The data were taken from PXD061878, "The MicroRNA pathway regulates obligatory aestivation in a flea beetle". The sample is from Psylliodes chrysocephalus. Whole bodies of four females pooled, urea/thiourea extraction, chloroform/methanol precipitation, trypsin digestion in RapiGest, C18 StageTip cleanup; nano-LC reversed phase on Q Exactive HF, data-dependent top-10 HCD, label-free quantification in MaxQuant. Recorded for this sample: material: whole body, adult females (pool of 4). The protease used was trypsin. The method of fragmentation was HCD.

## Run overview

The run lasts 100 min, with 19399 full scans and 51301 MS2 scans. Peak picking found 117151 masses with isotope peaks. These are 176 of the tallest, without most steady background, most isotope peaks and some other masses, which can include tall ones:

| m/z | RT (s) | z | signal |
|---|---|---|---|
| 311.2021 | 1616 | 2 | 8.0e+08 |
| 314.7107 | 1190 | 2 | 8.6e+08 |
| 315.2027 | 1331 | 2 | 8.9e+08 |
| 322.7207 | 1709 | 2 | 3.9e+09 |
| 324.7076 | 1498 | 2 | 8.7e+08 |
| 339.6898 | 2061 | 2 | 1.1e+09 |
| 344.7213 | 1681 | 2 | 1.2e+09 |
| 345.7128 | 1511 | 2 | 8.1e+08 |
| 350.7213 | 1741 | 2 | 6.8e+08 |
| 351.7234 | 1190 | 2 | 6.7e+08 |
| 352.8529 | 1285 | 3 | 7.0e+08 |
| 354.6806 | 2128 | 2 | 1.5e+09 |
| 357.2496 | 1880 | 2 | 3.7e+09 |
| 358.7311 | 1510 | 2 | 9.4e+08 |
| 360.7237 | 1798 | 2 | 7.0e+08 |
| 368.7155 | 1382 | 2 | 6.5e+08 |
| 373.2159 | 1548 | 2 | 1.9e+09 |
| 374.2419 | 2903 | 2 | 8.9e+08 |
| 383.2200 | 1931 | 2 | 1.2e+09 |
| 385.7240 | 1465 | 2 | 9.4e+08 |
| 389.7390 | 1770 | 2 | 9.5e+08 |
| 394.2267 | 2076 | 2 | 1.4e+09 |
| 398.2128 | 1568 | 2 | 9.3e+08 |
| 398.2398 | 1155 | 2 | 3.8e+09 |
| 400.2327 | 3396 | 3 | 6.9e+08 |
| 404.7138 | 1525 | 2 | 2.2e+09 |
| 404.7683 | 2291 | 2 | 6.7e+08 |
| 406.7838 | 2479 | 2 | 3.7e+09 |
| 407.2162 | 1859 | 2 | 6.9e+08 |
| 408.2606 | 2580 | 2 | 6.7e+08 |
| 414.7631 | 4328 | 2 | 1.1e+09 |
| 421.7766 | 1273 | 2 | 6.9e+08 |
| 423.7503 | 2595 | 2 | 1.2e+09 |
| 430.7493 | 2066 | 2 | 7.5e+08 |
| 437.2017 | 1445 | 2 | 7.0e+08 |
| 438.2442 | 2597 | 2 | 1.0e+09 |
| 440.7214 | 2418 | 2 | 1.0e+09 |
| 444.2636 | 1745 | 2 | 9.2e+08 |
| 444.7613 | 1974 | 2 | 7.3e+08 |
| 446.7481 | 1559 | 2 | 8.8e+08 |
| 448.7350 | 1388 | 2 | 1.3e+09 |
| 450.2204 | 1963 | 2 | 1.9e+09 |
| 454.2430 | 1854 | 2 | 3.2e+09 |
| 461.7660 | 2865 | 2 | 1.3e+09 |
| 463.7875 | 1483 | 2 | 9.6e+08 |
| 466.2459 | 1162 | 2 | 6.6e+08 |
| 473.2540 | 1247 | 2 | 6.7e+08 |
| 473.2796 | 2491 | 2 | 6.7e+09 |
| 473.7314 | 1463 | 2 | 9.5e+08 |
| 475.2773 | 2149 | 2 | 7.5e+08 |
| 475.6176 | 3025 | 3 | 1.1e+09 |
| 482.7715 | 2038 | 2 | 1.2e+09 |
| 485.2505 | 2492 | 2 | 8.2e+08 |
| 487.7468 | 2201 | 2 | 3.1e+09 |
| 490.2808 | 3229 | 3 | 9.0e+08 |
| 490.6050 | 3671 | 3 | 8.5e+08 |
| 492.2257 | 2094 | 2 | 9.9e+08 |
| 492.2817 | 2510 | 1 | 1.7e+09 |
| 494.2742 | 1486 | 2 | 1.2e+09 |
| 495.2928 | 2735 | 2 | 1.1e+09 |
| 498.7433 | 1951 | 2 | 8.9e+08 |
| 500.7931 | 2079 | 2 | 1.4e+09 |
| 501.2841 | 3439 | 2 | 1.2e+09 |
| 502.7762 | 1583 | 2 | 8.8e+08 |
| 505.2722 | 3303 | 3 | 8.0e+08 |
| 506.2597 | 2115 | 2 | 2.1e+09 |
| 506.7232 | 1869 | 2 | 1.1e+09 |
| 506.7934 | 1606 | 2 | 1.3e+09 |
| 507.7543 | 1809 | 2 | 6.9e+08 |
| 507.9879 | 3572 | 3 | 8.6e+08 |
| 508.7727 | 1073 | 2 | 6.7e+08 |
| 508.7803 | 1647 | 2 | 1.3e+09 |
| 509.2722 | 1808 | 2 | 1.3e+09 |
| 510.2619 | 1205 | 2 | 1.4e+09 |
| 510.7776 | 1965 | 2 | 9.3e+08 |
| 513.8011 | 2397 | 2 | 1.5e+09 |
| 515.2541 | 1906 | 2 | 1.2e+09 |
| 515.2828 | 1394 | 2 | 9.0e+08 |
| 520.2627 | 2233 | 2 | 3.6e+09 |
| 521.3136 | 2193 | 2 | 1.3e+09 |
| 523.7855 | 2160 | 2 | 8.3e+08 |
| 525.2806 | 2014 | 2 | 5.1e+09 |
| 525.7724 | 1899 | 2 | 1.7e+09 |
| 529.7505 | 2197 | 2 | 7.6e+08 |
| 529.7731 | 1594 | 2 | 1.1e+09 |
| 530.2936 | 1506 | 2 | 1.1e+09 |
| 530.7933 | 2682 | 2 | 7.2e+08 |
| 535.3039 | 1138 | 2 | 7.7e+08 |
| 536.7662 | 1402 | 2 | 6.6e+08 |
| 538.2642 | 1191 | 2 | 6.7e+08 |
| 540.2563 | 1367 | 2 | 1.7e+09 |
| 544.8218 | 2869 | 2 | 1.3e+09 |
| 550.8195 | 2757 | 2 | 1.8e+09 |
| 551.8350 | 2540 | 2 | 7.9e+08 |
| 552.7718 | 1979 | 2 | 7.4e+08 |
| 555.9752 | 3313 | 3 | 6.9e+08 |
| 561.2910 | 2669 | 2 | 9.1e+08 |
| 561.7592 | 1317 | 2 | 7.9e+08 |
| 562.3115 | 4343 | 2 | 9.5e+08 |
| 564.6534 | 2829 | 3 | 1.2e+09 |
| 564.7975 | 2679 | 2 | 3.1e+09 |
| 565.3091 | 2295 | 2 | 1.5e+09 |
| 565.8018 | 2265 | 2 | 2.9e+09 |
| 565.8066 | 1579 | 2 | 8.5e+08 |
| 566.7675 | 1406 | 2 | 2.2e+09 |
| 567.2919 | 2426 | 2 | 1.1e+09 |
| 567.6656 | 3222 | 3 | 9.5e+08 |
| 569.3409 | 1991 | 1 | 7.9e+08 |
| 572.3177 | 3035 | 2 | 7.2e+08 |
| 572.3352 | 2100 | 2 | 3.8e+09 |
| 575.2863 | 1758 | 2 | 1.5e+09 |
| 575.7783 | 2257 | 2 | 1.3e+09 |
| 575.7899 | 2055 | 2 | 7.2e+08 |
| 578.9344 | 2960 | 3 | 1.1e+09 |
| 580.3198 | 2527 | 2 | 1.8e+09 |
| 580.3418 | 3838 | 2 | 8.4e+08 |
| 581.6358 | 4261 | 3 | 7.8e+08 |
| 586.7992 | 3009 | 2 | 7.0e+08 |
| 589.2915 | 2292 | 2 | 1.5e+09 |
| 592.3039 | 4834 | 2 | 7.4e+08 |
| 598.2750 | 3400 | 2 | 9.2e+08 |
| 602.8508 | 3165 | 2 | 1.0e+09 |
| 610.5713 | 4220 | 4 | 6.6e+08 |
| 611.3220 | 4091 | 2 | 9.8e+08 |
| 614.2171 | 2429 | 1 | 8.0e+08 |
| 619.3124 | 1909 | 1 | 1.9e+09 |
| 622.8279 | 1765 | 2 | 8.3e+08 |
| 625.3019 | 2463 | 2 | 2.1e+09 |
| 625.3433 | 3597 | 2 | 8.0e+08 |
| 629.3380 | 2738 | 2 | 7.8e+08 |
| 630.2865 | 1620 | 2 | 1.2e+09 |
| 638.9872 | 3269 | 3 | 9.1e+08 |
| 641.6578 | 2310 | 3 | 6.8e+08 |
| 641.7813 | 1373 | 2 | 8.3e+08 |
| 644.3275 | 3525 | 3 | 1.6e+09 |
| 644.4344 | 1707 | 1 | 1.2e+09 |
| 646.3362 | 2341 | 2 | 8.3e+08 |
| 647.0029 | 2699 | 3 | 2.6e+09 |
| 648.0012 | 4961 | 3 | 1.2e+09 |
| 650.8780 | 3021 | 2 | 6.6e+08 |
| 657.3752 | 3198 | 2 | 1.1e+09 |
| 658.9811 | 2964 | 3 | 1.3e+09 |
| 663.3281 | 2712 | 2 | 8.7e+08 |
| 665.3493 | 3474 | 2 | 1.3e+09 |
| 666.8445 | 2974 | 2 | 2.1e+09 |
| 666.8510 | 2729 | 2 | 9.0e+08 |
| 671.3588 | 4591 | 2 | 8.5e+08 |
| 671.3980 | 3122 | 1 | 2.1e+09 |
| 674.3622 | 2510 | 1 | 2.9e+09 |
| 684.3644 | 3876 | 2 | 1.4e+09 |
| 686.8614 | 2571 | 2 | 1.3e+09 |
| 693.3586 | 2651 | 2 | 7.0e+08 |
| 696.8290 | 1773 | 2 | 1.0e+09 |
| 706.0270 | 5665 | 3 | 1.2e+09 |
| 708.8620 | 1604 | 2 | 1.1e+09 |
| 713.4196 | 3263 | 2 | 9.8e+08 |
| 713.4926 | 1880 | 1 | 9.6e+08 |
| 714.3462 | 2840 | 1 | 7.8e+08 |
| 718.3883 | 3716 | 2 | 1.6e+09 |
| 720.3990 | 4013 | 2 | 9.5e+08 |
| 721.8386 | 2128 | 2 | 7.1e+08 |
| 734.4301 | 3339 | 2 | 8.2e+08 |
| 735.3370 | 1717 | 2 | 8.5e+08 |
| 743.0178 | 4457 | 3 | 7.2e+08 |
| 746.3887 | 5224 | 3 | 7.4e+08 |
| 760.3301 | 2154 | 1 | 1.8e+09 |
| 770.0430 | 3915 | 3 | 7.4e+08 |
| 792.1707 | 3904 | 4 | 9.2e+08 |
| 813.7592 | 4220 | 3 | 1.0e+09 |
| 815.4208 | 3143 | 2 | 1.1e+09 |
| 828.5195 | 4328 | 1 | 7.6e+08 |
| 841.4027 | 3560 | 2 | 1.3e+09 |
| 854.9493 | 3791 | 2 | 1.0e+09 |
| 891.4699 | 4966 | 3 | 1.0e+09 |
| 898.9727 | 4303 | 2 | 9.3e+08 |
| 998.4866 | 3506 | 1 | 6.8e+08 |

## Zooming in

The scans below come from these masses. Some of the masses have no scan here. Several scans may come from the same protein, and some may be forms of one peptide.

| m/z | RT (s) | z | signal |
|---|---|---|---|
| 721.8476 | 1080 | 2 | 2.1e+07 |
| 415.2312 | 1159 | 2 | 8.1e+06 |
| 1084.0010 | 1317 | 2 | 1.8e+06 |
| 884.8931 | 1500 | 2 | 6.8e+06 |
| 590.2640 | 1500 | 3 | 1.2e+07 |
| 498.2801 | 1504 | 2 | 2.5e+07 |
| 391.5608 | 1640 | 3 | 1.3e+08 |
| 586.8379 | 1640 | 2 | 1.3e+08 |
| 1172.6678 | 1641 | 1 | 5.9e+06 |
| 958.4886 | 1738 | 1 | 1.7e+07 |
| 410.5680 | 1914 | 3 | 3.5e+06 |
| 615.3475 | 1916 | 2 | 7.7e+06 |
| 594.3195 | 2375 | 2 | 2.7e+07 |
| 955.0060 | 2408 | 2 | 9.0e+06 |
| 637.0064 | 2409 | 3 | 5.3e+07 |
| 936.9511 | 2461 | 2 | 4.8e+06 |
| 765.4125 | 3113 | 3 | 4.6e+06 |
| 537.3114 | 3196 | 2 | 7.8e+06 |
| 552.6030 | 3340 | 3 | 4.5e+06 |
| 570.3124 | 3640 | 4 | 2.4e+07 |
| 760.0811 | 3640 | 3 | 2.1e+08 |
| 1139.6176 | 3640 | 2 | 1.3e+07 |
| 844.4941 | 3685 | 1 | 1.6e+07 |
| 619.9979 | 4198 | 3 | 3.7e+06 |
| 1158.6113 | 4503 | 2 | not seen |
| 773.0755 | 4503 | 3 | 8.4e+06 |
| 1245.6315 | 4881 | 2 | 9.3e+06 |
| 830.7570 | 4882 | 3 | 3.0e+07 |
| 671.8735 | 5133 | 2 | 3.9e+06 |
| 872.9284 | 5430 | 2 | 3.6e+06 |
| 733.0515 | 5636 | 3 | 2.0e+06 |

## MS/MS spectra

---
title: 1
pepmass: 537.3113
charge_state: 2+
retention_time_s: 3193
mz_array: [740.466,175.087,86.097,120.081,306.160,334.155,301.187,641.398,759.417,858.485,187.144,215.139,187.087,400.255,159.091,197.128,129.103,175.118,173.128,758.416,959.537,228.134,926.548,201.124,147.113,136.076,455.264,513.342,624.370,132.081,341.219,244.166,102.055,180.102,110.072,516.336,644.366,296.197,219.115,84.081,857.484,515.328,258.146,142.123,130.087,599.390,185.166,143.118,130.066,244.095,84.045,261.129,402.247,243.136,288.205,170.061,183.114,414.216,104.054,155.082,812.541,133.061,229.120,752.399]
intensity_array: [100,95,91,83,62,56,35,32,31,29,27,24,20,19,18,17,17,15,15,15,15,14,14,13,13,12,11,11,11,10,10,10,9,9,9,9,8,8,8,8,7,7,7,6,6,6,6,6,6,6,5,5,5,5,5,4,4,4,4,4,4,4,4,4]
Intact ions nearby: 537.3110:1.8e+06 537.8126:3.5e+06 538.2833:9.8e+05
Putative IDs:
1. FWVQIVGPK | high
From: Tudor domain-containing protein (PSYICH_LOCUS9944, A0A9P0GGM2)
Peak assignments:
740.466  y7
86.097  imm. L/I
120.081  imm. F
306.160  a2
334.155  b2
301.187  y3
641.398  y6
400.255  y4
159.091  imm. W
129.103  y1-H2O
228.134  internal VQ
926.548  y8
147.113  y1
455.264  y8-NH3²⁺
513.342  y5
624.370  y6-NH3
341.219  internal VQI
244.166  y2
84.081  imm. K-NH3
130.087  y1-NH3
84.045  imm. Q-NH3
414.216  internal WVQ
155.082  internal GP

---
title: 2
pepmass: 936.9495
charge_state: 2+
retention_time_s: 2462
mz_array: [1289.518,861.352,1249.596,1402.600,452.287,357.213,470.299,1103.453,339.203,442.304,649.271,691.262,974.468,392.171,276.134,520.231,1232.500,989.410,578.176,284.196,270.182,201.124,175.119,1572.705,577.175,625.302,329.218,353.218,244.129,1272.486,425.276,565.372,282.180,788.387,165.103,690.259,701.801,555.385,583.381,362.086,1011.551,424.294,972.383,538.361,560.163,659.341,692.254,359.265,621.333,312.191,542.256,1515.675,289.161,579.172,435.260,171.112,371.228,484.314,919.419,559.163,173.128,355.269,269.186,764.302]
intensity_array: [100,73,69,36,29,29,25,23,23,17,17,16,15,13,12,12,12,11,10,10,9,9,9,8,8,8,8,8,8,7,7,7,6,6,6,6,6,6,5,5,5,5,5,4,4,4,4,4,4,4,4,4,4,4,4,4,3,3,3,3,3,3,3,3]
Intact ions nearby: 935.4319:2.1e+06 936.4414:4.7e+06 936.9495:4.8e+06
Putative IDs:
1. LSVGLIGENQPDEQGC[+57.0215]R picked at isotope +1 | high
From: 3-hydroxyacyl-CoA dehydrogenase type-2 (PSYICH_LOCUS13078, A0A9P0D7C0)
Peak assignments:
1289.518  y11
861.352  y7
1402.600  y12
452.287  b5-H2O
357.213  b4
470.299  b5
1103.453  y9
339.203  b4-H2O
442.304  a5
649.271  y5
392.171  y3
520.231  y4
1232.500  y10
989.410  y8
284.196  internal GLI
270.182  internal VGL
201.124  b2
175.119  y1
1572.705  y14
329.218  a4
244.129  internal SVG
1272.486  y11-NH3
565.372  b6-H2O
282.180  b3-H2O
701.801  y12²⁺
555.385  a6
583.381  b6
1011.551  b10
972.383  y8-NH3
1515.675  y13
171.112  internal GL
173.128  a2
764.302  y6

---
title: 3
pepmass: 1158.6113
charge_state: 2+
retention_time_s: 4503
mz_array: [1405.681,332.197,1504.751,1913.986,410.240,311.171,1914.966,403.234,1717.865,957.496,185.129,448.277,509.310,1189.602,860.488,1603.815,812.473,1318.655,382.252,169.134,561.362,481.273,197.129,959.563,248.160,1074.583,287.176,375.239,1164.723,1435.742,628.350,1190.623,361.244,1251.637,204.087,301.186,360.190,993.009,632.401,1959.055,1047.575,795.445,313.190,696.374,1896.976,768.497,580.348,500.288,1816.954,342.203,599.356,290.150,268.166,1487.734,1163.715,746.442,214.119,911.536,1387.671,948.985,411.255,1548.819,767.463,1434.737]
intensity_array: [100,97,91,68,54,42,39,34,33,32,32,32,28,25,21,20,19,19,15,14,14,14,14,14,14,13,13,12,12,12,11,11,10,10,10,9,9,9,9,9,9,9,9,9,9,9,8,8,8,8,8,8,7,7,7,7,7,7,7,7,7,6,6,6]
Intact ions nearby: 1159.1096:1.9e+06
Putative IDs:
1. AIFAPVNVVSEDDVNNALSLTK | high
From: 3-hydroxyacyl-CoA dehydrogenase type-2 (PSYICH_LOCUS13078, A0A9P0D7C0)
Peak assignments:
1405.681  y13
332.197  b3
1504.751  y14
1913.986  y18
410.240  internal PVNV
311.171  internal PVN
403.234  b4
1717.865  y16
957.496  y18²⁺
185.129  b2
448.277  y4
509.310  internal PVNVV
1189.602  y11
860.488  y8
1603.815  y15
812.473  b8
1318.655  y12
169.134  internal PV-CO
561.362  y5
197.129  internal PV
959.563  y9
248.160  y2
1074.583  y10
375.239  a4
361.244  y3
993.009  y19²⁺
632.401  y6
795.445  b8-NH3
313.190  internal VNV
696.374  b7-NH3
1896.976  y18-NH3
500.288  b5
1816.954  y17
599.356  b6
268.166  internal APV
1487.734  y14-NH3
746.442  y7
214.119  internal VN
911.536  b9
1387.671  y13-H2O
948.985  y18-NH3²⁺

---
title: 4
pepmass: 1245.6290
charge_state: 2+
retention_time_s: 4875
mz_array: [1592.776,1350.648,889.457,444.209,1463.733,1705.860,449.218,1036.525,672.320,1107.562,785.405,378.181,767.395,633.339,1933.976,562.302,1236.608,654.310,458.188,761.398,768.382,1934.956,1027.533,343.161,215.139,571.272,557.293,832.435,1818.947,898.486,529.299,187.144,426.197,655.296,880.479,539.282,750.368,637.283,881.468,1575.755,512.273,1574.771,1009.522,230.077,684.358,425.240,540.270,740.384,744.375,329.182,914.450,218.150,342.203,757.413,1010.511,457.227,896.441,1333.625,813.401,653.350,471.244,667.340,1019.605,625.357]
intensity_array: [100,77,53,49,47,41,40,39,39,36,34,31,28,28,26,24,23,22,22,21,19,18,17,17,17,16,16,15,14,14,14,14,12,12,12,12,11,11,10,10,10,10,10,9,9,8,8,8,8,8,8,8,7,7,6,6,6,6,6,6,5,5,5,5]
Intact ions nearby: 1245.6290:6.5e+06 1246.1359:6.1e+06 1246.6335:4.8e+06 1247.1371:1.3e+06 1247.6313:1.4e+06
Putative IDs:
1. TLNDIDLIEINEAFGAQALAC[+57.0215]AK | high
From: Mitochondrial 3-ketoacyl-coa thiolase (PSYICH_LOCUS5255, A0A9P0CS18)
Peak assignments:
1592.776  y15
1350.648  y13
889.457  y9
444.209  b4
1463.733  y14
1705.860  y16
449.218  y4
1036.525  y10
672.320  b6
1107.562  y11
785.405  b7
378.181  y3
767.395  b7-H2O
633.339  y6
1933.976  y18
562.302  y5
1236.608  y12
654.310  b6-H2O
458.188  internal NDID
761.398  y7
768.382  b7-NH3
1027.533  b9
343.161  internal LND
215.139  b2
557.293  b5
832.435  y8
1818.947  y17
898.486  b8
529.299  a5
187.144  a2
426.197  b4-H2O
655.296  b6-NH3
880.479  b8-H2O
539.282  b5-H2O
881.468  b8-NH3
1575.755  y15-NH3
1574.771  y15-H2O
1009.522  b9-H2O
230.077  internal ND
540.270  b5-NH3
744.375  y7-NH3
329.182  b3
218.150  y2
342.203  internal IDL
757.413  a7
1010.511  b9-NH3
457.227  internal DIDL
1333.625  y13-NH3
471.244  internal DLIE

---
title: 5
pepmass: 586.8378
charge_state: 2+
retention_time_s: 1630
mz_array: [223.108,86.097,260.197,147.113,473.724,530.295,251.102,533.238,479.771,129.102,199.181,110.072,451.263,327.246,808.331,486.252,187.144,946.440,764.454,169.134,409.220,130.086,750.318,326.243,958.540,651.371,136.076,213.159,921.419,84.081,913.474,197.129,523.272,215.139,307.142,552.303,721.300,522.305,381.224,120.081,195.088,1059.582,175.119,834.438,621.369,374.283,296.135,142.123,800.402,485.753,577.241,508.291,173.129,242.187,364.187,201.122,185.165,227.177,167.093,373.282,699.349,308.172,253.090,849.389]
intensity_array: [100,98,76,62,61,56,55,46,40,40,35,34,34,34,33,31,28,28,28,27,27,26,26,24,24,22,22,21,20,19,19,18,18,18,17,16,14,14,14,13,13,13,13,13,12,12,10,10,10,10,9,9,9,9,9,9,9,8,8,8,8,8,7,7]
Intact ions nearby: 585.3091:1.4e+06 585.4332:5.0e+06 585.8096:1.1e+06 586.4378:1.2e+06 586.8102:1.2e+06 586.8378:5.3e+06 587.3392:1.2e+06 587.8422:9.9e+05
Putative IDs:
1. ITGHLVYELK | high
From: Mitochondrial 3-ketoacyl-coa thiolase (PSYICH_LOCUS5255, A0A9P0CS18)
Peak assignments:
86.097  imm. L/I
260.197  y2
147.113  y1
530.295  y9²⁺
479.771  y8²⁺
129.102  y1-H2O
110.072  imm. H
451.263  y7²⁺
187.144  a2
764.454  y6
409.220  b4
130.086  y1-NH3
958.540  y8
651.371  y5
136.076  imm. Y
213.159  internal LV
84.081  imm. K-NH3
913.474  b8
197.129  b2-H2O
215.139  b2
552.303  y4
522.305  b5
381.224  a4
195.088  internal GH
1059.582  y9
621.369  b6
296.135  internal TGH
242.187  y2-H2O
185.165  internal LV-CO
167.093  internal GH-CO
308.172  internal GHL

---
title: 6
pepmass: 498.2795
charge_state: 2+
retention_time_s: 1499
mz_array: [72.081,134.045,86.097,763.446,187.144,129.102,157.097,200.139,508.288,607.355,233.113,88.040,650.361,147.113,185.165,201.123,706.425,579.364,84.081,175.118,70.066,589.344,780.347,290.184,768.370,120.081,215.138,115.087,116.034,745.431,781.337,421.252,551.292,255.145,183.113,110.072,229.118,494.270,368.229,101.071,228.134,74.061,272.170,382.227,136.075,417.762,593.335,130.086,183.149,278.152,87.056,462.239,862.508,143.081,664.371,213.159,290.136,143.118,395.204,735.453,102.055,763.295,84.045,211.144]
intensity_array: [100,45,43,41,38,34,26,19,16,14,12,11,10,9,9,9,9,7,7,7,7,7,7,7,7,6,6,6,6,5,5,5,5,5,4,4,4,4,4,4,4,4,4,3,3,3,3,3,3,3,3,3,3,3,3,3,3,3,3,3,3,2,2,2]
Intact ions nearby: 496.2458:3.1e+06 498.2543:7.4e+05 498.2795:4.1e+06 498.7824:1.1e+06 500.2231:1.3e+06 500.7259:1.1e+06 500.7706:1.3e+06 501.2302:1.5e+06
Putative IDs:
1. IVAHSVVGVD | high
From: Mitochondrial 3-ketoacyl-coa thiolase (PSYICH_LOCUS5255, A0A9P0CS18)
Peak assignments:
72.081  imm. V
134.045  y1
86.097  imm. L/I
763.446  b8
129.102  internal VG-CO
157.097  internal VG
508.288  b5
607.355  b6
233.113  y2
88.040  imm. D
185.165  a2
706.425  b7
579.364  a6
589.344  b6-H2O
116.034  y1-H2O
745.431  b8-H2O
421.252  b4
110.072  imm. H
382.227  b8²⁺
862.508  b9
213.159  b2
290.136  y3
395.204  internal VAHS
735.453  a8

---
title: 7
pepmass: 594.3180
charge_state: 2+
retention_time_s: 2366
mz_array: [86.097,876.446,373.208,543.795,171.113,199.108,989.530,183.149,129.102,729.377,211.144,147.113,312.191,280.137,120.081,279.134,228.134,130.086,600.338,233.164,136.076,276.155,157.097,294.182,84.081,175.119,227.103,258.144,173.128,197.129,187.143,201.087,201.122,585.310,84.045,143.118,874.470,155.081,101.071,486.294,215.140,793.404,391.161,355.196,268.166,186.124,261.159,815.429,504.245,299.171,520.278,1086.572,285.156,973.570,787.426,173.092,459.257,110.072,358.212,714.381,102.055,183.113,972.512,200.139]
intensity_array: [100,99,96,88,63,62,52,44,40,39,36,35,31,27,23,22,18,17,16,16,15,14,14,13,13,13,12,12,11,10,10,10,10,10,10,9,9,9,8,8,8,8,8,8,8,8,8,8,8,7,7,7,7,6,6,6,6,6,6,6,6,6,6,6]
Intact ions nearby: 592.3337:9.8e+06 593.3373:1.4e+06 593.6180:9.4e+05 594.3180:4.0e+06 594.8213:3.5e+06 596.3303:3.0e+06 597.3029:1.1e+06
Putative IDs:
1. TPLFENLPEK | high
From: 3-hydroxyacyl-CoA dehydrogenase type-2 (PSYICH_LOCUS13078, A0A9P0D7C0)
Peak assignments:
86.097  imm. L/I
876.446  y7
373.208  y3
543.795  y9²⁺
171.113  a2
199.108  b2
989.530  y8
183.149  internal PL-CO
129.102  y1-H2O
729.377  y6
211.144  internal PL
147.113  y1
312.191  b3
120.081  imm. F
228.134  internal NL
130.086  y1-NH3
600.338  y5
233.164  internal LF-CO
276.155  y2
294.182  b3-H2O
84.081  imm. K-NH3
227.103  internal PE
258.144  y2-H2O
585.310  precursor-H2O²⁺
84.045  imm. E-H2O
486.294  y4
391.161  internal FEN
355.196  y3-H2O
261.159  internal LF
815.429  b7
504.245  internal LFEN
459.257  b4
358.212  internal PLF
714.381  internal PLFENL
102.055  imm. E
972.512  y8-NH3
200.139  internal NL-CO

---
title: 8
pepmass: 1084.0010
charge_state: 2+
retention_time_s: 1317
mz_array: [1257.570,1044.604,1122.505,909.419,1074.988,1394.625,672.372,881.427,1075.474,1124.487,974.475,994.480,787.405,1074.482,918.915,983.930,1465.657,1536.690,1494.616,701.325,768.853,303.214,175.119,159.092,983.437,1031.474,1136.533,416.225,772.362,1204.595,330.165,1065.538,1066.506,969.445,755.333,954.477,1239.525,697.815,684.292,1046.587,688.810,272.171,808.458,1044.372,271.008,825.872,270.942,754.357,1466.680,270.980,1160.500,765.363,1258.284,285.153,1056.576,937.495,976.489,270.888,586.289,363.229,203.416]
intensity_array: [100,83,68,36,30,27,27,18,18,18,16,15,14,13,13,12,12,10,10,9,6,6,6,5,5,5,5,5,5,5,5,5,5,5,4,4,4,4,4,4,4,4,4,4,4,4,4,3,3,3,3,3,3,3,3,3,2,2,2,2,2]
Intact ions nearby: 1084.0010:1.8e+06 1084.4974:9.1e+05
Putative IDs:
1. SLEWNAAHPEEDDAGKGSPR picked at isotope +1 | high
From: Uncharacterized protein (PSYICH_LOCUS5428, A0A9P0GC42)
Peak assignments:
1257.570  y12
909.419  b8
1074.988  precursor-NH3²⁺
1394.625  y13
672.372  y7
881.427  a8
787.405  y8
1074.482  precursor-H2O²⁺
918.915  y17²⁺
983.930  y18²⁺ M+1
1465.657  y14
1536.690  y15
1494.616  b13
701.325  b6
768.853  y15²⁺
175.119  y1
159.092  imm. W
983.437  y18²⁺
1031.474  y10
416.225  y4
772.362  b7
330.165  b3
755.333  b7-NH3
697.815  y13²⁺
684.292  b6-NH3
688.810  y13-H2O²⁺
272.171  y2
825.872  y16²⁺
754.357  b7-H2O

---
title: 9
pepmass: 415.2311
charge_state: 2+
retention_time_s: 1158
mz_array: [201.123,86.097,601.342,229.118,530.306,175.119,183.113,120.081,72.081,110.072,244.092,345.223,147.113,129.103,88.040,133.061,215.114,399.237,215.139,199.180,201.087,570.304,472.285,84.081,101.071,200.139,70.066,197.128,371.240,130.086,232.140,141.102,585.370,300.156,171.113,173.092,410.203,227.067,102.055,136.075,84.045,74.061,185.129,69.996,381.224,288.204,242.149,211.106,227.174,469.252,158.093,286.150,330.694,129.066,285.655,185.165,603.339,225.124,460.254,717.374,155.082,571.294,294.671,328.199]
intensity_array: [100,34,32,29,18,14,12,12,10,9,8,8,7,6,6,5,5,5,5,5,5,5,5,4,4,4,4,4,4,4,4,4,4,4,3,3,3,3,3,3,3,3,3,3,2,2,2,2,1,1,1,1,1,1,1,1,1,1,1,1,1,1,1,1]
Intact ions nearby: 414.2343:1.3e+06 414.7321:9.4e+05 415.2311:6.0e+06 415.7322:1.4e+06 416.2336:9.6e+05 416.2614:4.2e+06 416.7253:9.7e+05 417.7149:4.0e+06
Putative IDs:
1. DLAGQGIR | medium
From: 3-hydroxyacyl-CoA dehydrogenase type-2 (PSYICH_LOCUS13078, A0A9P0D7C0), if the peptide is right
Peak assignments:
201.123  a2
86.097  imm. L/I
601.342  y6
229.118  b2
530.306  y5
175.119  y1
345.223  y3
88.040  a1
101.071  imm. Q
300.156  b3
171.113  internal GI
84.045  imm. Q-NH3
185.129  internal LA
288.204  y2
242.149  internal LAG
211.106  b2-H2O
158.093  y1-NH3
129.066  internal AG
328.199  y3-NH3

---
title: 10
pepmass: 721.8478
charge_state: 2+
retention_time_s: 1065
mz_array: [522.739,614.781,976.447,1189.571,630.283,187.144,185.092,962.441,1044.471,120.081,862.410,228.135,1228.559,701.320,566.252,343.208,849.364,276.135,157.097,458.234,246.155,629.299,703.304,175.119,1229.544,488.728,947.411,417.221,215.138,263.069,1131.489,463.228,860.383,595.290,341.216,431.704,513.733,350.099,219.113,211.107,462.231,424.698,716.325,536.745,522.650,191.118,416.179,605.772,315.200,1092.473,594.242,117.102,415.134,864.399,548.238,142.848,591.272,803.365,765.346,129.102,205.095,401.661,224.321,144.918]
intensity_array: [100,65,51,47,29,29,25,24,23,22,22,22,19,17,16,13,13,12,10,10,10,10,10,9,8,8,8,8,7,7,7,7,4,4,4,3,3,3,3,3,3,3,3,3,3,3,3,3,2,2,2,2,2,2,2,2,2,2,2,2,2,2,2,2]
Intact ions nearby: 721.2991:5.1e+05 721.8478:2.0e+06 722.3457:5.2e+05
Putative IDs:
1. TIPSPSGSSPDGNAR | high
From: Uncharacterized protein (PSYICH_LOCUS5428, A0A9P0GC42)
Peak assignments:
522.739  y11²⁺
614.781  y13²⁺
187.144  a2
185.092  internal PS
1044.471  y11
1228.559  y13
566.252  y12²⁺
157.097  internal PS-CO
246.155  y2
629.299  y6
175.119  y1
947.411  y10
417.221  y4
215.138  b2
1131.489  y12
860.383  y9
513.733  y11-H2O²⁺
716.325  y7
416.179  internal PSGSS
605.772  y13-H2O²⁺
803.365  y8

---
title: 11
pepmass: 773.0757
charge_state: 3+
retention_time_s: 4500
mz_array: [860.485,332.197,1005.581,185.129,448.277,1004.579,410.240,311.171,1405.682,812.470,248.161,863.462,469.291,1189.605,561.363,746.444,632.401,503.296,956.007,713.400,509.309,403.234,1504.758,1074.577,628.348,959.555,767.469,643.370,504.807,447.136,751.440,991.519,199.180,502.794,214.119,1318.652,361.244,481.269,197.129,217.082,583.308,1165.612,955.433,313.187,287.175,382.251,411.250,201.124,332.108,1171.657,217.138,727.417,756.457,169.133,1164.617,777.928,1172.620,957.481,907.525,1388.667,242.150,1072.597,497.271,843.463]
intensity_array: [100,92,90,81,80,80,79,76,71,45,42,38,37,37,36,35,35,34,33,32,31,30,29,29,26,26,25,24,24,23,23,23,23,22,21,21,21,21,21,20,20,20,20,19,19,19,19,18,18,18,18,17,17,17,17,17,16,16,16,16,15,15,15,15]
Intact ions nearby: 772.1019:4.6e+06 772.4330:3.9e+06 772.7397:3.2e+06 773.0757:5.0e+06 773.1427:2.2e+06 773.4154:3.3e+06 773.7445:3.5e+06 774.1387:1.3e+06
Putative IDs:
1. AIFAPVNVVSEDDVNNALSLTK picked at isotope +1 | high
From: 3-hydroxyacyl-CoA dehydrogenase type-2 (PSYICH_LOCUS13078, A0A9P0D7C0)
Peak assignments:
860.485  y8
332.197  b3
185.129  b2
448.277  y4
410.240  internal PVNV
311.171  internal PVN
1405.682  y13
812.470  b8
248.161  y2
1189.605  y11
561.363  y5
746.444  y7
632.401  y6
713.400  b7
509.309  internal PVNVV
403.234  b4
1504.758  y14
1074.577  y10
959.555  y9
447.136  internal SEDD
214.119  internal VN
1318.652  y12
361.244  y3
197.129  internal PV
217.082  internal SE
313.187  internal VNV
201.124  internal LS
332.108  internal SED
169.133  internal PV-CO
1388.667  y13-NH3
843.463  y8-NH3

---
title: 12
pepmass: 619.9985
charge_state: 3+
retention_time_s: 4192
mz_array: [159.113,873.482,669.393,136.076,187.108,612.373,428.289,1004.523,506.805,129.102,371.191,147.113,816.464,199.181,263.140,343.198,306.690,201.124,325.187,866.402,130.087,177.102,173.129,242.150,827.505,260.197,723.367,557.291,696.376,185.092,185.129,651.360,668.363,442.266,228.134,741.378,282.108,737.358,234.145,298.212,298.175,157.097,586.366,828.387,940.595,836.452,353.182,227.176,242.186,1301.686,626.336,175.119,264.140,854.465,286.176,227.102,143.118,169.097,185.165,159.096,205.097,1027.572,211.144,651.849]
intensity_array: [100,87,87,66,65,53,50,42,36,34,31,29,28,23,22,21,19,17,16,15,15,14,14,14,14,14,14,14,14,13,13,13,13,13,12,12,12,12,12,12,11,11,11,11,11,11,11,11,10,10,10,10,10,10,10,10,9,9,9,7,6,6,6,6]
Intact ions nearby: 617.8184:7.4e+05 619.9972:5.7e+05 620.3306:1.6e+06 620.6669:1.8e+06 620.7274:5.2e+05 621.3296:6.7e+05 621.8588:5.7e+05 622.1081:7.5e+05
Putative IDs:
1. SVVGVDPSIMGFGPSPAIK | high
From: Mitochondrial 3-ketoacyl-coa thiolase (PSYICH_LOCUS5255, A0A9P0CS18)
Peak assignments:
159.113  a2
873.482  y9
669.393  y7
187.108  b2
612.373  y6
428.289  y4
1004.523  y10
129.102  y1-H2O
371.191  internal VGVD
147.113  y1
816.464  y8
343.198  b4
306.690  y6²⁺
201.124  internal SI
325.187  b4-H2O
130.087  y1-NH3
177.102  internal GF-CO
173.129  internal SI-CO
260.197  y2
723.367  b8-H2O
557.291  b6
185.092  internal PS
185.129  internal AI
442.266  b5
741.378  b8
298.175  y6-NH3²⁺
157.097  internal VG
836.452  y17²⁺
353.182  internal PSPA
242.186  y2-H2O
1301.686  y13
854.465  b9
286.176  b3
169.097  b2-H2O
205.097  internal GF

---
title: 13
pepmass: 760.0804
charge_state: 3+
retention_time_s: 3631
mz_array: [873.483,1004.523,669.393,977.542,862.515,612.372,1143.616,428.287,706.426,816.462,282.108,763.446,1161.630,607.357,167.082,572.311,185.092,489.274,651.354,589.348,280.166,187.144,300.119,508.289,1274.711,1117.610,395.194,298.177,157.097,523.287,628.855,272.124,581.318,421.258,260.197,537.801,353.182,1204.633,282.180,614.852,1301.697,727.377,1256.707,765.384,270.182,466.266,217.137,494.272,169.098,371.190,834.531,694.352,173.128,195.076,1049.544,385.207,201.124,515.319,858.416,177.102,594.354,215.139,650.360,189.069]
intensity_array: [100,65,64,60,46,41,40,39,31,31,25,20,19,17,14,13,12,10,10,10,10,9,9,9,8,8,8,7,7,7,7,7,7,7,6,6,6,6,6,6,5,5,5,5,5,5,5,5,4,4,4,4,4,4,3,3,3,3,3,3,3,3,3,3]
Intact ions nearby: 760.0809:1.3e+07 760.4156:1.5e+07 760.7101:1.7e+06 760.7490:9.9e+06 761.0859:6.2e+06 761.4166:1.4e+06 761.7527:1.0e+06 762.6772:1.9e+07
Relative to scan 12, this peptide measures about 420.25 Da heavier. Recurring here: that scan's y2, y4, y6, y7, y8, y9, y10 and y13. Moved by the same mass: that scan's b2 to 607.357 (b6 here), b3 to 706.426 (b7 here), b4 to 763.446 (b8 here), b5 to 862.515 (b9 here), b6 to 977.542 (b10 here).
Putative IDs:
1. IVAHSVVGVDPSIMGFGPSPAIK | high
From: Mitochondrial 3-ketoacyl-coa thiolase (PSYICH_LOCUS5255, A0A9P0CS18)
Peak assignments:
873.483  y9
1004.523  y10
669.393  y7
977.542  b10
862.515  b9
612.372  y6
1143.616  b12-H2O
428.287  y4
706.426  b7
816.462  y8
282.108  internal DPS-H2O
763.446  b8
1161.630  b12
607.357  b6
167.082  internal PS-H2O
572.311  b12-H2O²⁺
185.092  internal PS
489.274  b10²⁺
651.354  y13²⁺
589.348  b6-H2O
300.119  internal DPS
508.289  b5
1274.711  b13
1117.610  y11
298.177  y6-NH3²⁺
157.097  internal VG
628.855  b13-H2O²⁺
272.124  internal GVD
581.318  b12²⁺
421.258  b4
260.197  y2
537.801  b11²⁺
353.182  internal PSPA
1204.633  y12
282.180  internal PAI
1301.697  y13
1256.707  b13-H2O
466.266  internal PSPAI
169.098  internal PA
371.190  internal VGVD
173.128  internal SI-CO
201.124  internal SI
515.319  y5
189.069  internal MG

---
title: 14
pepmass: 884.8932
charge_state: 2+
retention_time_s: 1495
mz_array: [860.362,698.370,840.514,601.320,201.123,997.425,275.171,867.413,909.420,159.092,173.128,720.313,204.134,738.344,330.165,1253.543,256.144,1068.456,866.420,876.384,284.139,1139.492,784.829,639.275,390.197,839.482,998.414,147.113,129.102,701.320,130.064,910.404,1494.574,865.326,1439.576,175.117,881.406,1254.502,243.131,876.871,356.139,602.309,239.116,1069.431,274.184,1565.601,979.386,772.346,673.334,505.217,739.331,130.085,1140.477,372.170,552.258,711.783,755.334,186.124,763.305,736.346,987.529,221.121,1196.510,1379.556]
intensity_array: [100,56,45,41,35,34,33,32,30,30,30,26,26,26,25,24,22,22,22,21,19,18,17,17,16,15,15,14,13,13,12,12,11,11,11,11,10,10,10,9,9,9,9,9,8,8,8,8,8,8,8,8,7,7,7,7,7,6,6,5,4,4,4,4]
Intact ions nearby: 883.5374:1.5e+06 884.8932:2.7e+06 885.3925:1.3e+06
Putative IDs:
1. SLEWNAAHPEEDDAGK | high
From: Uncharacterized protein (PSYICH_LOCUS5428, A0A9P0GC42)
Peak assignments:
860.362  y8
201.123  b2
997.425  y9
275.171  y3
909.420  b8
159.092  imm. W
173.128  a2
720.313  y13²⁺
204.134  y2
330.165  b3
1253.543  y12
1068.456  y10
876.384  precursor-NH3²⁺
1139.492  y11
784.829  y14²⁺
390.197  y4
147.113  y1
129.102  y1-H2O
701.320  b6
673.334  a6
130.085  y1-NH3
755.334  b7-NH3
186.124  y2-H2O
763.305  y7

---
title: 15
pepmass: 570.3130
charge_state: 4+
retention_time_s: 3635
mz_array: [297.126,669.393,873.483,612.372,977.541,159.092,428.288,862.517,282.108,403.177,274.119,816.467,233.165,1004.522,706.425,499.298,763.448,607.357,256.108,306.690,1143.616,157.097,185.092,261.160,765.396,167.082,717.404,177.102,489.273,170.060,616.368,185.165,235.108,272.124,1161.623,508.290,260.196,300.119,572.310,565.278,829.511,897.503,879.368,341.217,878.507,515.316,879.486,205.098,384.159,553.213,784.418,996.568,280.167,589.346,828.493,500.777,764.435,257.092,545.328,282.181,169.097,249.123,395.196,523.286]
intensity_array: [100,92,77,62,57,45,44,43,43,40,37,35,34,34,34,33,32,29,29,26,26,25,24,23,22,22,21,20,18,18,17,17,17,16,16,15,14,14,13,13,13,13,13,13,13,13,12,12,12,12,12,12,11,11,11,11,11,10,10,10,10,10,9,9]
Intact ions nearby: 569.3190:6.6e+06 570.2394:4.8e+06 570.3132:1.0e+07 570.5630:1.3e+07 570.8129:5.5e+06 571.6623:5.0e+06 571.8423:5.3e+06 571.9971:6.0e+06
Same neutral mass as scan 13, at another charge and at about the same time. Recurring here: that scan's y2, y4, y5, y6, y7, y8, y9 and y10.
Putative IDs:
1. IVAHSVVGVDPSIMGFGPSPAIK | high
From: Mitochondrial 3-ketoacyl-coa thiolase (PSYICH_LOCUS5255, A0A9P0CS18)
Peak assignments:
669.393  y7
873.483  y9
612.372  y6
977.541  b10
428.288  y4
862.517  b9
282.108  internal DPS-H2O
816.467  y8
1004.522  y10
706.425  b7
763.448  b8
607.357  b6
306.690  y6²⁺
1143.616  b12-H2O
157.097  internal VG
185.092  internal PS
167.082  internal PS-H2O
177.102  internal GF-CO
489.273  b10²⁺
185.165  a2
272.124  internal GVD
1161.623  b12
508.290  b5
260.196  y2
300.119  internal DPS
572.310  b12-H2O²⁺
515.316  y5
205.098  internal GF
589.346  b6-H2O
282.181  internal PAI
169.097  internal PA

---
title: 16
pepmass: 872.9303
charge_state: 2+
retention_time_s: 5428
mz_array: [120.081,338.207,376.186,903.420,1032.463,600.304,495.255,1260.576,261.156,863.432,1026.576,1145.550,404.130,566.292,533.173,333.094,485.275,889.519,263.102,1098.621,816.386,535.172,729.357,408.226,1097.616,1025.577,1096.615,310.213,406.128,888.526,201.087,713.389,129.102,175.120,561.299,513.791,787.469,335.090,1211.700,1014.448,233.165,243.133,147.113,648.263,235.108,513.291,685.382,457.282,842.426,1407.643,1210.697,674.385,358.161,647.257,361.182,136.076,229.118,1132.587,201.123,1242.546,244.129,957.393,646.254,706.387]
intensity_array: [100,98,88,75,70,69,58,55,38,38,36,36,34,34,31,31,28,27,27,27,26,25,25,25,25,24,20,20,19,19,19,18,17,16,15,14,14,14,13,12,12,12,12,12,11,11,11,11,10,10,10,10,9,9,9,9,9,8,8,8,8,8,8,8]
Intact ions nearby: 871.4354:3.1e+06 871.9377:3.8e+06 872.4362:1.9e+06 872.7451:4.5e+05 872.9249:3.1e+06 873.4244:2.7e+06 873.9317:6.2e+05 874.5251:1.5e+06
Putative IDs:
1. [-17.0265]-QLLFDLESSYASFNK | fairly high
From: Vacuolar protein sorting-associated protein 28 homolog (PSYICH_LOCUS11564, A0A9P0GJD0)
Peak assignments:
120.081  imm. F
338.207  b3
376.186  internal LFD
903.420  y8
1032.463  y9
600.304  b5
495.255  y4
1260.576  y11
261.156  y2
1145.550  y10
566.292  y5
485.275  b4
263.102  internal FD
816.386  y7
729.357  y6
408.226  y3
310.213  a3
713.389  b6
129.102  y1-H2O
1014.448  y9-H2O
243.133  internal LE
147.113  y1
235.108  internal YA
457.282  a4
842.426  b7
1407.643  y12
358.161  internal DLE
136.076  imm. Y
229.118  internal DL
201.123  internal DL-CO
244.129  y2-NH3

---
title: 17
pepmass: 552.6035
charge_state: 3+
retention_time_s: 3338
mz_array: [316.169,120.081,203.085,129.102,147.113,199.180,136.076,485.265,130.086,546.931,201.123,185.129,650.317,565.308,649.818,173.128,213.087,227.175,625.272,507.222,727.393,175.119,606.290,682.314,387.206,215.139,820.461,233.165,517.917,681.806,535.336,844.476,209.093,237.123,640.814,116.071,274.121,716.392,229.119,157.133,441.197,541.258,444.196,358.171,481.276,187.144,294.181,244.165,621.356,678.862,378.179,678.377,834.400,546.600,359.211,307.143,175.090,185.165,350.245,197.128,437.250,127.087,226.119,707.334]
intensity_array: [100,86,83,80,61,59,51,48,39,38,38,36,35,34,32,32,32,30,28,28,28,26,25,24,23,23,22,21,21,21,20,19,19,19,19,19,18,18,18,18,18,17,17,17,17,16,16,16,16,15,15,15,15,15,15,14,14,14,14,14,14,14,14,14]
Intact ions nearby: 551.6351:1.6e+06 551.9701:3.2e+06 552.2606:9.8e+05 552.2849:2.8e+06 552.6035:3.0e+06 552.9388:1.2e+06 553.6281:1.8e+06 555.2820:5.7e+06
Putative IDs: no peptide assigned

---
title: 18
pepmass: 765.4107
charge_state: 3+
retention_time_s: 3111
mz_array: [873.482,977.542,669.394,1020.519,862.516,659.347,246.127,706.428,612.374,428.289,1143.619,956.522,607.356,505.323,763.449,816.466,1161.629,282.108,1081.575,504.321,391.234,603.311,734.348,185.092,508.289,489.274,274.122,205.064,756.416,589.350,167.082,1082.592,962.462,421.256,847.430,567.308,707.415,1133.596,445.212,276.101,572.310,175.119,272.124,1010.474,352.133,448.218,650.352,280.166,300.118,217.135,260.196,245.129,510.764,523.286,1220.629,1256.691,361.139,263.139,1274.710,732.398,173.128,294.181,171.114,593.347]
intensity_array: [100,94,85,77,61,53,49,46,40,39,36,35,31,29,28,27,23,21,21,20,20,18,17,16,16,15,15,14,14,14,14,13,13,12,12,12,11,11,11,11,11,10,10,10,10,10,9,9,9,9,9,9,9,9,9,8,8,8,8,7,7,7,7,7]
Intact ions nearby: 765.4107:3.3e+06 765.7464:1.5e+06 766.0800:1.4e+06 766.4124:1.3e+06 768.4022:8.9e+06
Against scan 15, the neutral mass is about 15.99 Da heavier. Recurring here: that scan's b10²⁺, b12, y2, y4, y6, y7, y8 and y9. Moved by the same mass: that scan's y10 to 1020.519.
Putative IDs:
1. IVAHSVVGVDPSIM[+15.9949]GFGPSPAIK | high
From: Mitochondrial 3-ketoacyl-coa thiolase (PSYICH_LOCUS5255, A0A9P0CS18)
Peak assignments:
873.482  y9
977.542  b10
669.394  y7
1020.519  y10
862.516  b9
659.347  y13²⁺
706.428  b7
612.374  y6
428.289  y4
1143.619  b12-H2O
956.522  y10-CH4SO
607.356  b6
763.449  b8
816.466  y8
1161.629  b12
282.108  internal DPS-H2O
185.092  internal PS
508.289  b5
489.274  b10²⁺
205.064  internal M[+15.9949]G
589.350  b6-H2O
167.082  internal PS-H2O
421.256  b4
567.308  y11²⁺
1133.596  y11
445.212  internal PSIM[+15.9949]
572.310  b12-H2O²⁺
272.124  internal GVD
352.133  internal M[+15.9949]GF
650.352  y13-H2O²⁺
300.118  internal DPS
260.196  y2
510.764  y10²⁺
1220.629  y12
1256.691  b13-H2O
1274.710  b13
171.114  internal VA

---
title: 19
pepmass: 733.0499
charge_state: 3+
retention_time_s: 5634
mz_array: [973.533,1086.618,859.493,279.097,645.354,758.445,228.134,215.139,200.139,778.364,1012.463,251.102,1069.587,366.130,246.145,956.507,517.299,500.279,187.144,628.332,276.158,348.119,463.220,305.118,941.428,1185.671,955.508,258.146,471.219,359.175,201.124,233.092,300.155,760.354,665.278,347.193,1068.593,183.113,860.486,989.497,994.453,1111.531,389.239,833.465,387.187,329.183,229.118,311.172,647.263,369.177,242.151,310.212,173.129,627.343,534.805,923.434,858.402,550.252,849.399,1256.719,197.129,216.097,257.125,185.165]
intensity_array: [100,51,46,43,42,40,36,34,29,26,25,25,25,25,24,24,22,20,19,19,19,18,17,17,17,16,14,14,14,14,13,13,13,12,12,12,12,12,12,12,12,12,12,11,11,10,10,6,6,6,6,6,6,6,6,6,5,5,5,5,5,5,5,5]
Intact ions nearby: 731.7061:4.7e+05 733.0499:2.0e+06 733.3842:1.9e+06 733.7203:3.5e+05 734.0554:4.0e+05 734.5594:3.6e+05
Putative IDs:
1. YDSLADLYAVINTLQQLEK | high
From: Vacuolar protein sorting-associated protein 28 homolog (PSYICH_LOCUS11564, A0A9P0GJD0)
Peak assignments:
973.533  y8
1086.618  y9
859.493  y7
279.097  b2
645.354  y5
758.445  y6
228.134  internal IN
215.139  internal TL
200.139  internal IN-CO
778.364  b7
1012.463  b9
251.102  a2
1069.587  y9-NH3
366.130  b3
956.507  y8-NH3
517.299  y4
500.279  y4-NH3
187.144  internal TL-CO
628.332  y5-NH3
276.158  y2
348.119  b3-H2O
463.220  internal ADLY
941.428  b8
1185.671  y10
258.146  y2-H2O
201.124  internal SL
300.155  internal LAD
760.354  b7-H2O
665.278  b6
1068.593  y9-H2O
183.113  internal SL-H2O
994.453  b9-H2O
1111.531  b10
389.239  y3
387.187  internal DSLA
329.183  internal INT
229.118  internal DL
311.172  internal INT-H2O
647.263  b6-H2O
242.151  internal LQ
173.129  internal SL-CO
627.343  y5-H2O
534.805  y9-H2O²⁺
550.252  b5
1256.719  y11
197.129  internal TL-H2O
216.097  internal NT
257.125  internal QQ

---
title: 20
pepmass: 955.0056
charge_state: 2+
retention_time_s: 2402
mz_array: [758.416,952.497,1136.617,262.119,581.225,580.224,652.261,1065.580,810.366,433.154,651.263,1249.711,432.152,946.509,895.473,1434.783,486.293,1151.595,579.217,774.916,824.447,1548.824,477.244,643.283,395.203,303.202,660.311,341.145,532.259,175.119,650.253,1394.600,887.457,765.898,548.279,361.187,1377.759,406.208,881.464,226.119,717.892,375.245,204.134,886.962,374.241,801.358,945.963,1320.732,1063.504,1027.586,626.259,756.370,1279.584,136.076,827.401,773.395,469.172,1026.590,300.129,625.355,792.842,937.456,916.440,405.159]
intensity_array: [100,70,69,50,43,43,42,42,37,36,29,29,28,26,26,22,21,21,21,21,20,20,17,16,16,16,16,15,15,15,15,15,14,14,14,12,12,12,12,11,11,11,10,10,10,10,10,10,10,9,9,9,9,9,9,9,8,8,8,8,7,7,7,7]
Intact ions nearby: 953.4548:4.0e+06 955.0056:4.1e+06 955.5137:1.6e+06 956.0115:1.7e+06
Putative IDs:
1. FNVNGGAIALGHPLAASGSR | high
From: Mitochondrial 3-ketoacyl-coa thiolase (PSYICH_LOCUS5255, A0A9P0CS18)
Peak assignments:
758.416  y8
952.497  y10
1136.617  y12
262.119  b2
1065.580  y11
1249.711  y13
895.473  y9
1434.783  y16
1151.595  b12
774.916  y17²⁺
1548.824  y17
477.244  y5
643.283  b7-NH3
660.311  b7
175.119  y1
548.279  y6
361.187  b3
1377.759  y15
406.208  y4
881.464  y19²⁺
717.892  y16²⁺
1320.732  y14
756.370  b8-NH3
827.401  b9-NH3
773.395  b8
300.129  internal NGGA
625.355  y13²⁺

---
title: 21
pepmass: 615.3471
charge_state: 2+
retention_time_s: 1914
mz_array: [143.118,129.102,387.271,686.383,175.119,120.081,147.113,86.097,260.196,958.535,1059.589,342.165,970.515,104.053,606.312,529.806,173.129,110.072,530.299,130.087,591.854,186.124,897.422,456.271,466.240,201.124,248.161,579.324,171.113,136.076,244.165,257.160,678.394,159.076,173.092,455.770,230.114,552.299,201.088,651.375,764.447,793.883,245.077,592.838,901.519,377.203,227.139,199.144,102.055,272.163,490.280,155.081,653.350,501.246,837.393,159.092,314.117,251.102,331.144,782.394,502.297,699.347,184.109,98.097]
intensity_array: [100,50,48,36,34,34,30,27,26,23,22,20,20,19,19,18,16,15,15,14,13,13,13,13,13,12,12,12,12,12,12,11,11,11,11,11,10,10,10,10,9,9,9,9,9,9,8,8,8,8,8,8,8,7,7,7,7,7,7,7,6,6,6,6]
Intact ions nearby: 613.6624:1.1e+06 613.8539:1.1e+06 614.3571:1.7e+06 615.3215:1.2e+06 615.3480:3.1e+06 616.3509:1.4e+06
Against scan 5, the neutral mass is about 57.02 Da heavier. The peaks in common include that scan's y1, y2, y4, y5, y6, y8, y9 and y9²⁺. Moved by the same mass: that scan's b2 to 272.163, b4 to 466.240, b5 to 579.324, b6 to 678.394, b8 to 970.515.
Putative IDs:
1. [+57.0215]-ITGHLVYELK | fairly high
From: Mitochondrial 3-ketoacyl-coa thiolase (PSYICH_LOCUS5255, A0A9P0CS18)
Peak assignments:
143.118  a1
129.102  y1-H2O
147.113  y1
86.097  imm. L/I
260.196  y2
958.535  y8
1059.589  y9
970.515  b8
110.072  imm. H
530.299  y9²⁺
130.087  y1-NH3
466.240  b4
579.324  b5
171.113  b1
136.076  imm. Y
244.165  a2
678.394  b6
159.076  internal TG
552.299  y4
651.375  y5
764.447  y6
901.519  y7
102.055  imm. E
272.163  b2

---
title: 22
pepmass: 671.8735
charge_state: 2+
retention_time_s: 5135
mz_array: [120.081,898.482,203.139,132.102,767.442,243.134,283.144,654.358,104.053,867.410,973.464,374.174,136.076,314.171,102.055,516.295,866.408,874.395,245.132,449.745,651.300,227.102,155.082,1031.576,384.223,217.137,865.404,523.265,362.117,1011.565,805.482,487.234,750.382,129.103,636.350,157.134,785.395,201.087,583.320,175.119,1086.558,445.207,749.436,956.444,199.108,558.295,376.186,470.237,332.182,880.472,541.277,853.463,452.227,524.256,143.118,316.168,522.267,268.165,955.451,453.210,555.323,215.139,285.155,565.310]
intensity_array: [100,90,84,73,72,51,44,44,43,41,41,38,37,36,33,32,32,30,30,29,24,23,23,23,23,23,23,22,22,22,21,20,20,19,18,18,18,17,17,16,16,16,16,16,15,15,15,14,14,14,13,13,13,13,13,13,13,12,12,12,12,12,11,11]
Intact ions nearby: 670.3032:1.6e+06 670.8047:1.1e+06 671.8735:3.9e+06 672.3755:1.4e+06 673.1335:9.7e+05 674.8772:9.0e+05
Putative IDs:
1. IGGGQGIAIMIEAL | high
From: Mitochondrial 3-ketoacyl-coa thiolase (PSYICH_LOCUS5255, A0A9P0CS18)
Peak assignments:
898.482  b10
203.139  y2
132.102  y1
767.442  b9
654.358  b8
104.053  imm. M
374.174  internal MIE
314.171  y3-H2O
102.055  imm. E
1011.565  b11
636.350  b8-H2O
583.320  b7
749.436  b9-H2O
558.295  y5-H2O
470.237  b6
332.182  y3
880.472  b10-H2O
452.227  b6-H2O
143.118  a2
316.168  internal AIM
453.210  b6-NH3
555.323  a7
285.155  b4
565.310  b7-H2O

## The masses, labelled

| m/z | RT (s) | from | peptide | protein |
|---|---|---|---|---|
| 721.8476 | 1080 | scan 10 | TIPSPSGSSPDGNAR | Uncharacterized protein (A0A9P0GC42) |
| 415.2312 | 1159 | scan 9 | DLAGQGIR (uncertain) | 3-hydroxyacyl-CoA dehydrogenase type-2 (A0A9P0D7C0), if the peptide is right |
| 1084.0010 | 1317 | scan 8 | SLEWNAAHPEEDDAGKGSPR picked at isotope +1 | Uncharacterized protein (A0A9P0GC42) |
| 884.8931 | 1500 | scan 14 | SLEWNAAHPEEDDAGK | Uncharacterized protein (A0A9P0GC42) |
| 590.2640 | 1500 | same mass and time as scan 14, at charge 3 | SLEWNAAHPEEDDAGK | Uncharacterized protein (A0A9P0GC42) |
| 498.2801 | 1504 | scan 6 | IVAHSVVGVD | Mitochondrial 3-ketoacyl-coa thiolase (A0A9P0CS18) |
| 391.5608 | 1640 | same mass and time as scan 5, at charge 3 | ITGHLVYELK | Mitochondrial 3-ketoacyl-coa thiolase (A0A9P0CS18) |
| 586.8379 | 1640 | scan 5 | ITGHLVYELK | Mitochondrial 3-ketoacyl-coa thiolase (A0A9P0CS18) |
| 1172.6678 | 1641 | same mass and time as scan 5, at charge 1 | ITGHLVYELK | Mitochondrial 3-ketoacyl-coa thiolase (A0A9P0CS18) |
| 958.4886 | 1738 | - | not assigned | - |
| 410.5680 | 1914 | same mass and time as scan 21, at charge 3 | [+57.0215]-ITGHLVYELK | Mitochondrial 3-ketoacyl-coa thiolase (A0A9P0CS18) |
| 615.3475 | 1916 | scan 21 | [+57.0215]-ITGHLVYELK | Mitochondrial 3-ketoacyl-coa thiolase (A0A9P0CS18) |
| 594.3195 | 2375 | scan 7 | TPLFENLPEK | 3-hydroxyacyl-CoA dehydrogenase type-2 (A0A9P0D7C0) |
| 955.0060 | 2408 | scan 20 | FNVNGGAIALGHPLAASGSR | Mitochondrial 3-ketoacyl-coa thiolase (A0A9P0CS18) |
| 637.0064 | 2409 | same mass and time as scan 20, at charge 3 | FNVNGGAIALGHPLAASGSR | Mitochondrial 3-ketoacyl-coa thiolase (A0A9P0CS18) |
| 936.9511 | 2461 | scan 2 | LSVGLIGENQPDEQGC[+57.0215]R picked at isotope +1 | 3-hydroxyacyl-CoA dehydrogenase type-2 (A0A9P0D7C0) |
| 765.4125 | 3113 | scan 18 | IVAHSVVGVDPSIM[+15.9949]GFGPSPAIK | Mitochondrial 3-ketoacyl-coa thiolase (A0A9P0CS18) |
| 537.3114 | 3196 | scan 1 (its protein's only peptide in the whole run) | FWVQIVGPK | Tudor domain-containing protein (A0A9P0GGM2) (rests on one peptide) |
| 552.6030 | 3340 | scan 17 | not assigned | - |
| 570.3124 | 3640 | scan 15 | IVAHSVVGVDPSIMGFGPSPAIK | Mitochondrial 3-ketoacyl-coa thiolase (A0A9P0CS18) |
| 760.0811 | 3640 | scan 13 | IVAHSVVGVDPSIMGFGPSPAIK | Mitochondrial 3-ketoacyl-coa thiolase (A0A9P0CS18) |
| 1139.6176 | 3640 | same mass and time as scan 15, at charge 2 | IVAHSVVGVDPSIMGFGPSPAIK | Mitochondrial 3-ketoacyl-coa thiolase (A0A9P0CS18) |
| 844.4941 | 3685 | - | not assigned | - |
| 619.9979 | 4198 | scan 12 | SVVGVDPSIMGFGPSPAIK | Mitochondrial 3-ketoacyl-coa thiolase (A0A9P0CS18) |
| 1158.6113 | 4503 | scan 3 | AIFAPVNVVSEDDVNNALSLTK | 3-hydroxyacyl-CoA dehydrogenase type-2 (A0A9P0D7C0) |
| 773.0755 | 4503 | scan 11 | AIFAPVNVVSEDDVNNALSLTK picked at isotope +1 | 3-hydroxyacyl-CoA dehydrogenase type-2 (A0A9P0D7C0) |
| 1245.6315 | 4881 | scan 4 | TLNDIDLIEINEAFGAQALAC[+57.0215]AK | Mitochondrial 3-ketoacyl-coa thiolase (A0A9P0CS18) |
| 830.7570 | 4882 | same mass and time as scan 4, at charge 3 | TLNDIDLIEINEAFGAQALAC[+57.0215]AK | Mitochondrial 3-ketoacyl-coa thiolase (A0A9P0CS18) |
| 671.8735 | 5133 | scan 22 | IGGGQGIAIMIEAL | Mitochondrial 3-ketoacyl-coa thiolase (A0A9P0CS18) |
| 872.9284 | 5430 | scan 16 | [-17.0265]-QLLFDLESSYASFNK | Vacuolar protein sorting-associated protein 28 homolog (A0A9P0GJD0) |
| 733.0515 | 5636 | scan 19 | YDSLADLYAVINTLQQLEK | Vacuolar protein sorting-associated protein 28 homolog (A0A9P0GJD0) |

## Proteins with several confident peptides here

- Scans 2, 3, 7 and 11: 3 peptides of 3-hydroxyacyl-CoA dehydrogenase type-2 (PSYICH_LOCUS13078, A0A9P0D7C0). These scans cover residues 104-125, 177-193 and 249-258 of its 307 residues. Scan 9 may belong here too.
- Scans 4, 5, 6, 12, 13, 15, 18, 20, 21 and 22: 7 peptides of Mitochondrial 3-ketoacyl-coa thiolase (PSYICH_LOCUS5255, A0A9P0CS18). These scans cover residues 282-304, 313-335, 344-373 and 386-399 of its 399 residues.
- Scans 8, 10 and 14: 3 peptides of Uncharacterized protein (PSYICH_LOCUS5428, A0A9P0GC42). These scans cover residues 22-36 and 125-144 of its 146 residues.
- Scans 16 and 19: 2 peptides of Vacuolar protein sorting-associated protein 28 homolog (PSYICH_LOCUS11564, A0A9P0GJD0). These scans cover residues 27-45 and 194-208 of its 214 residues.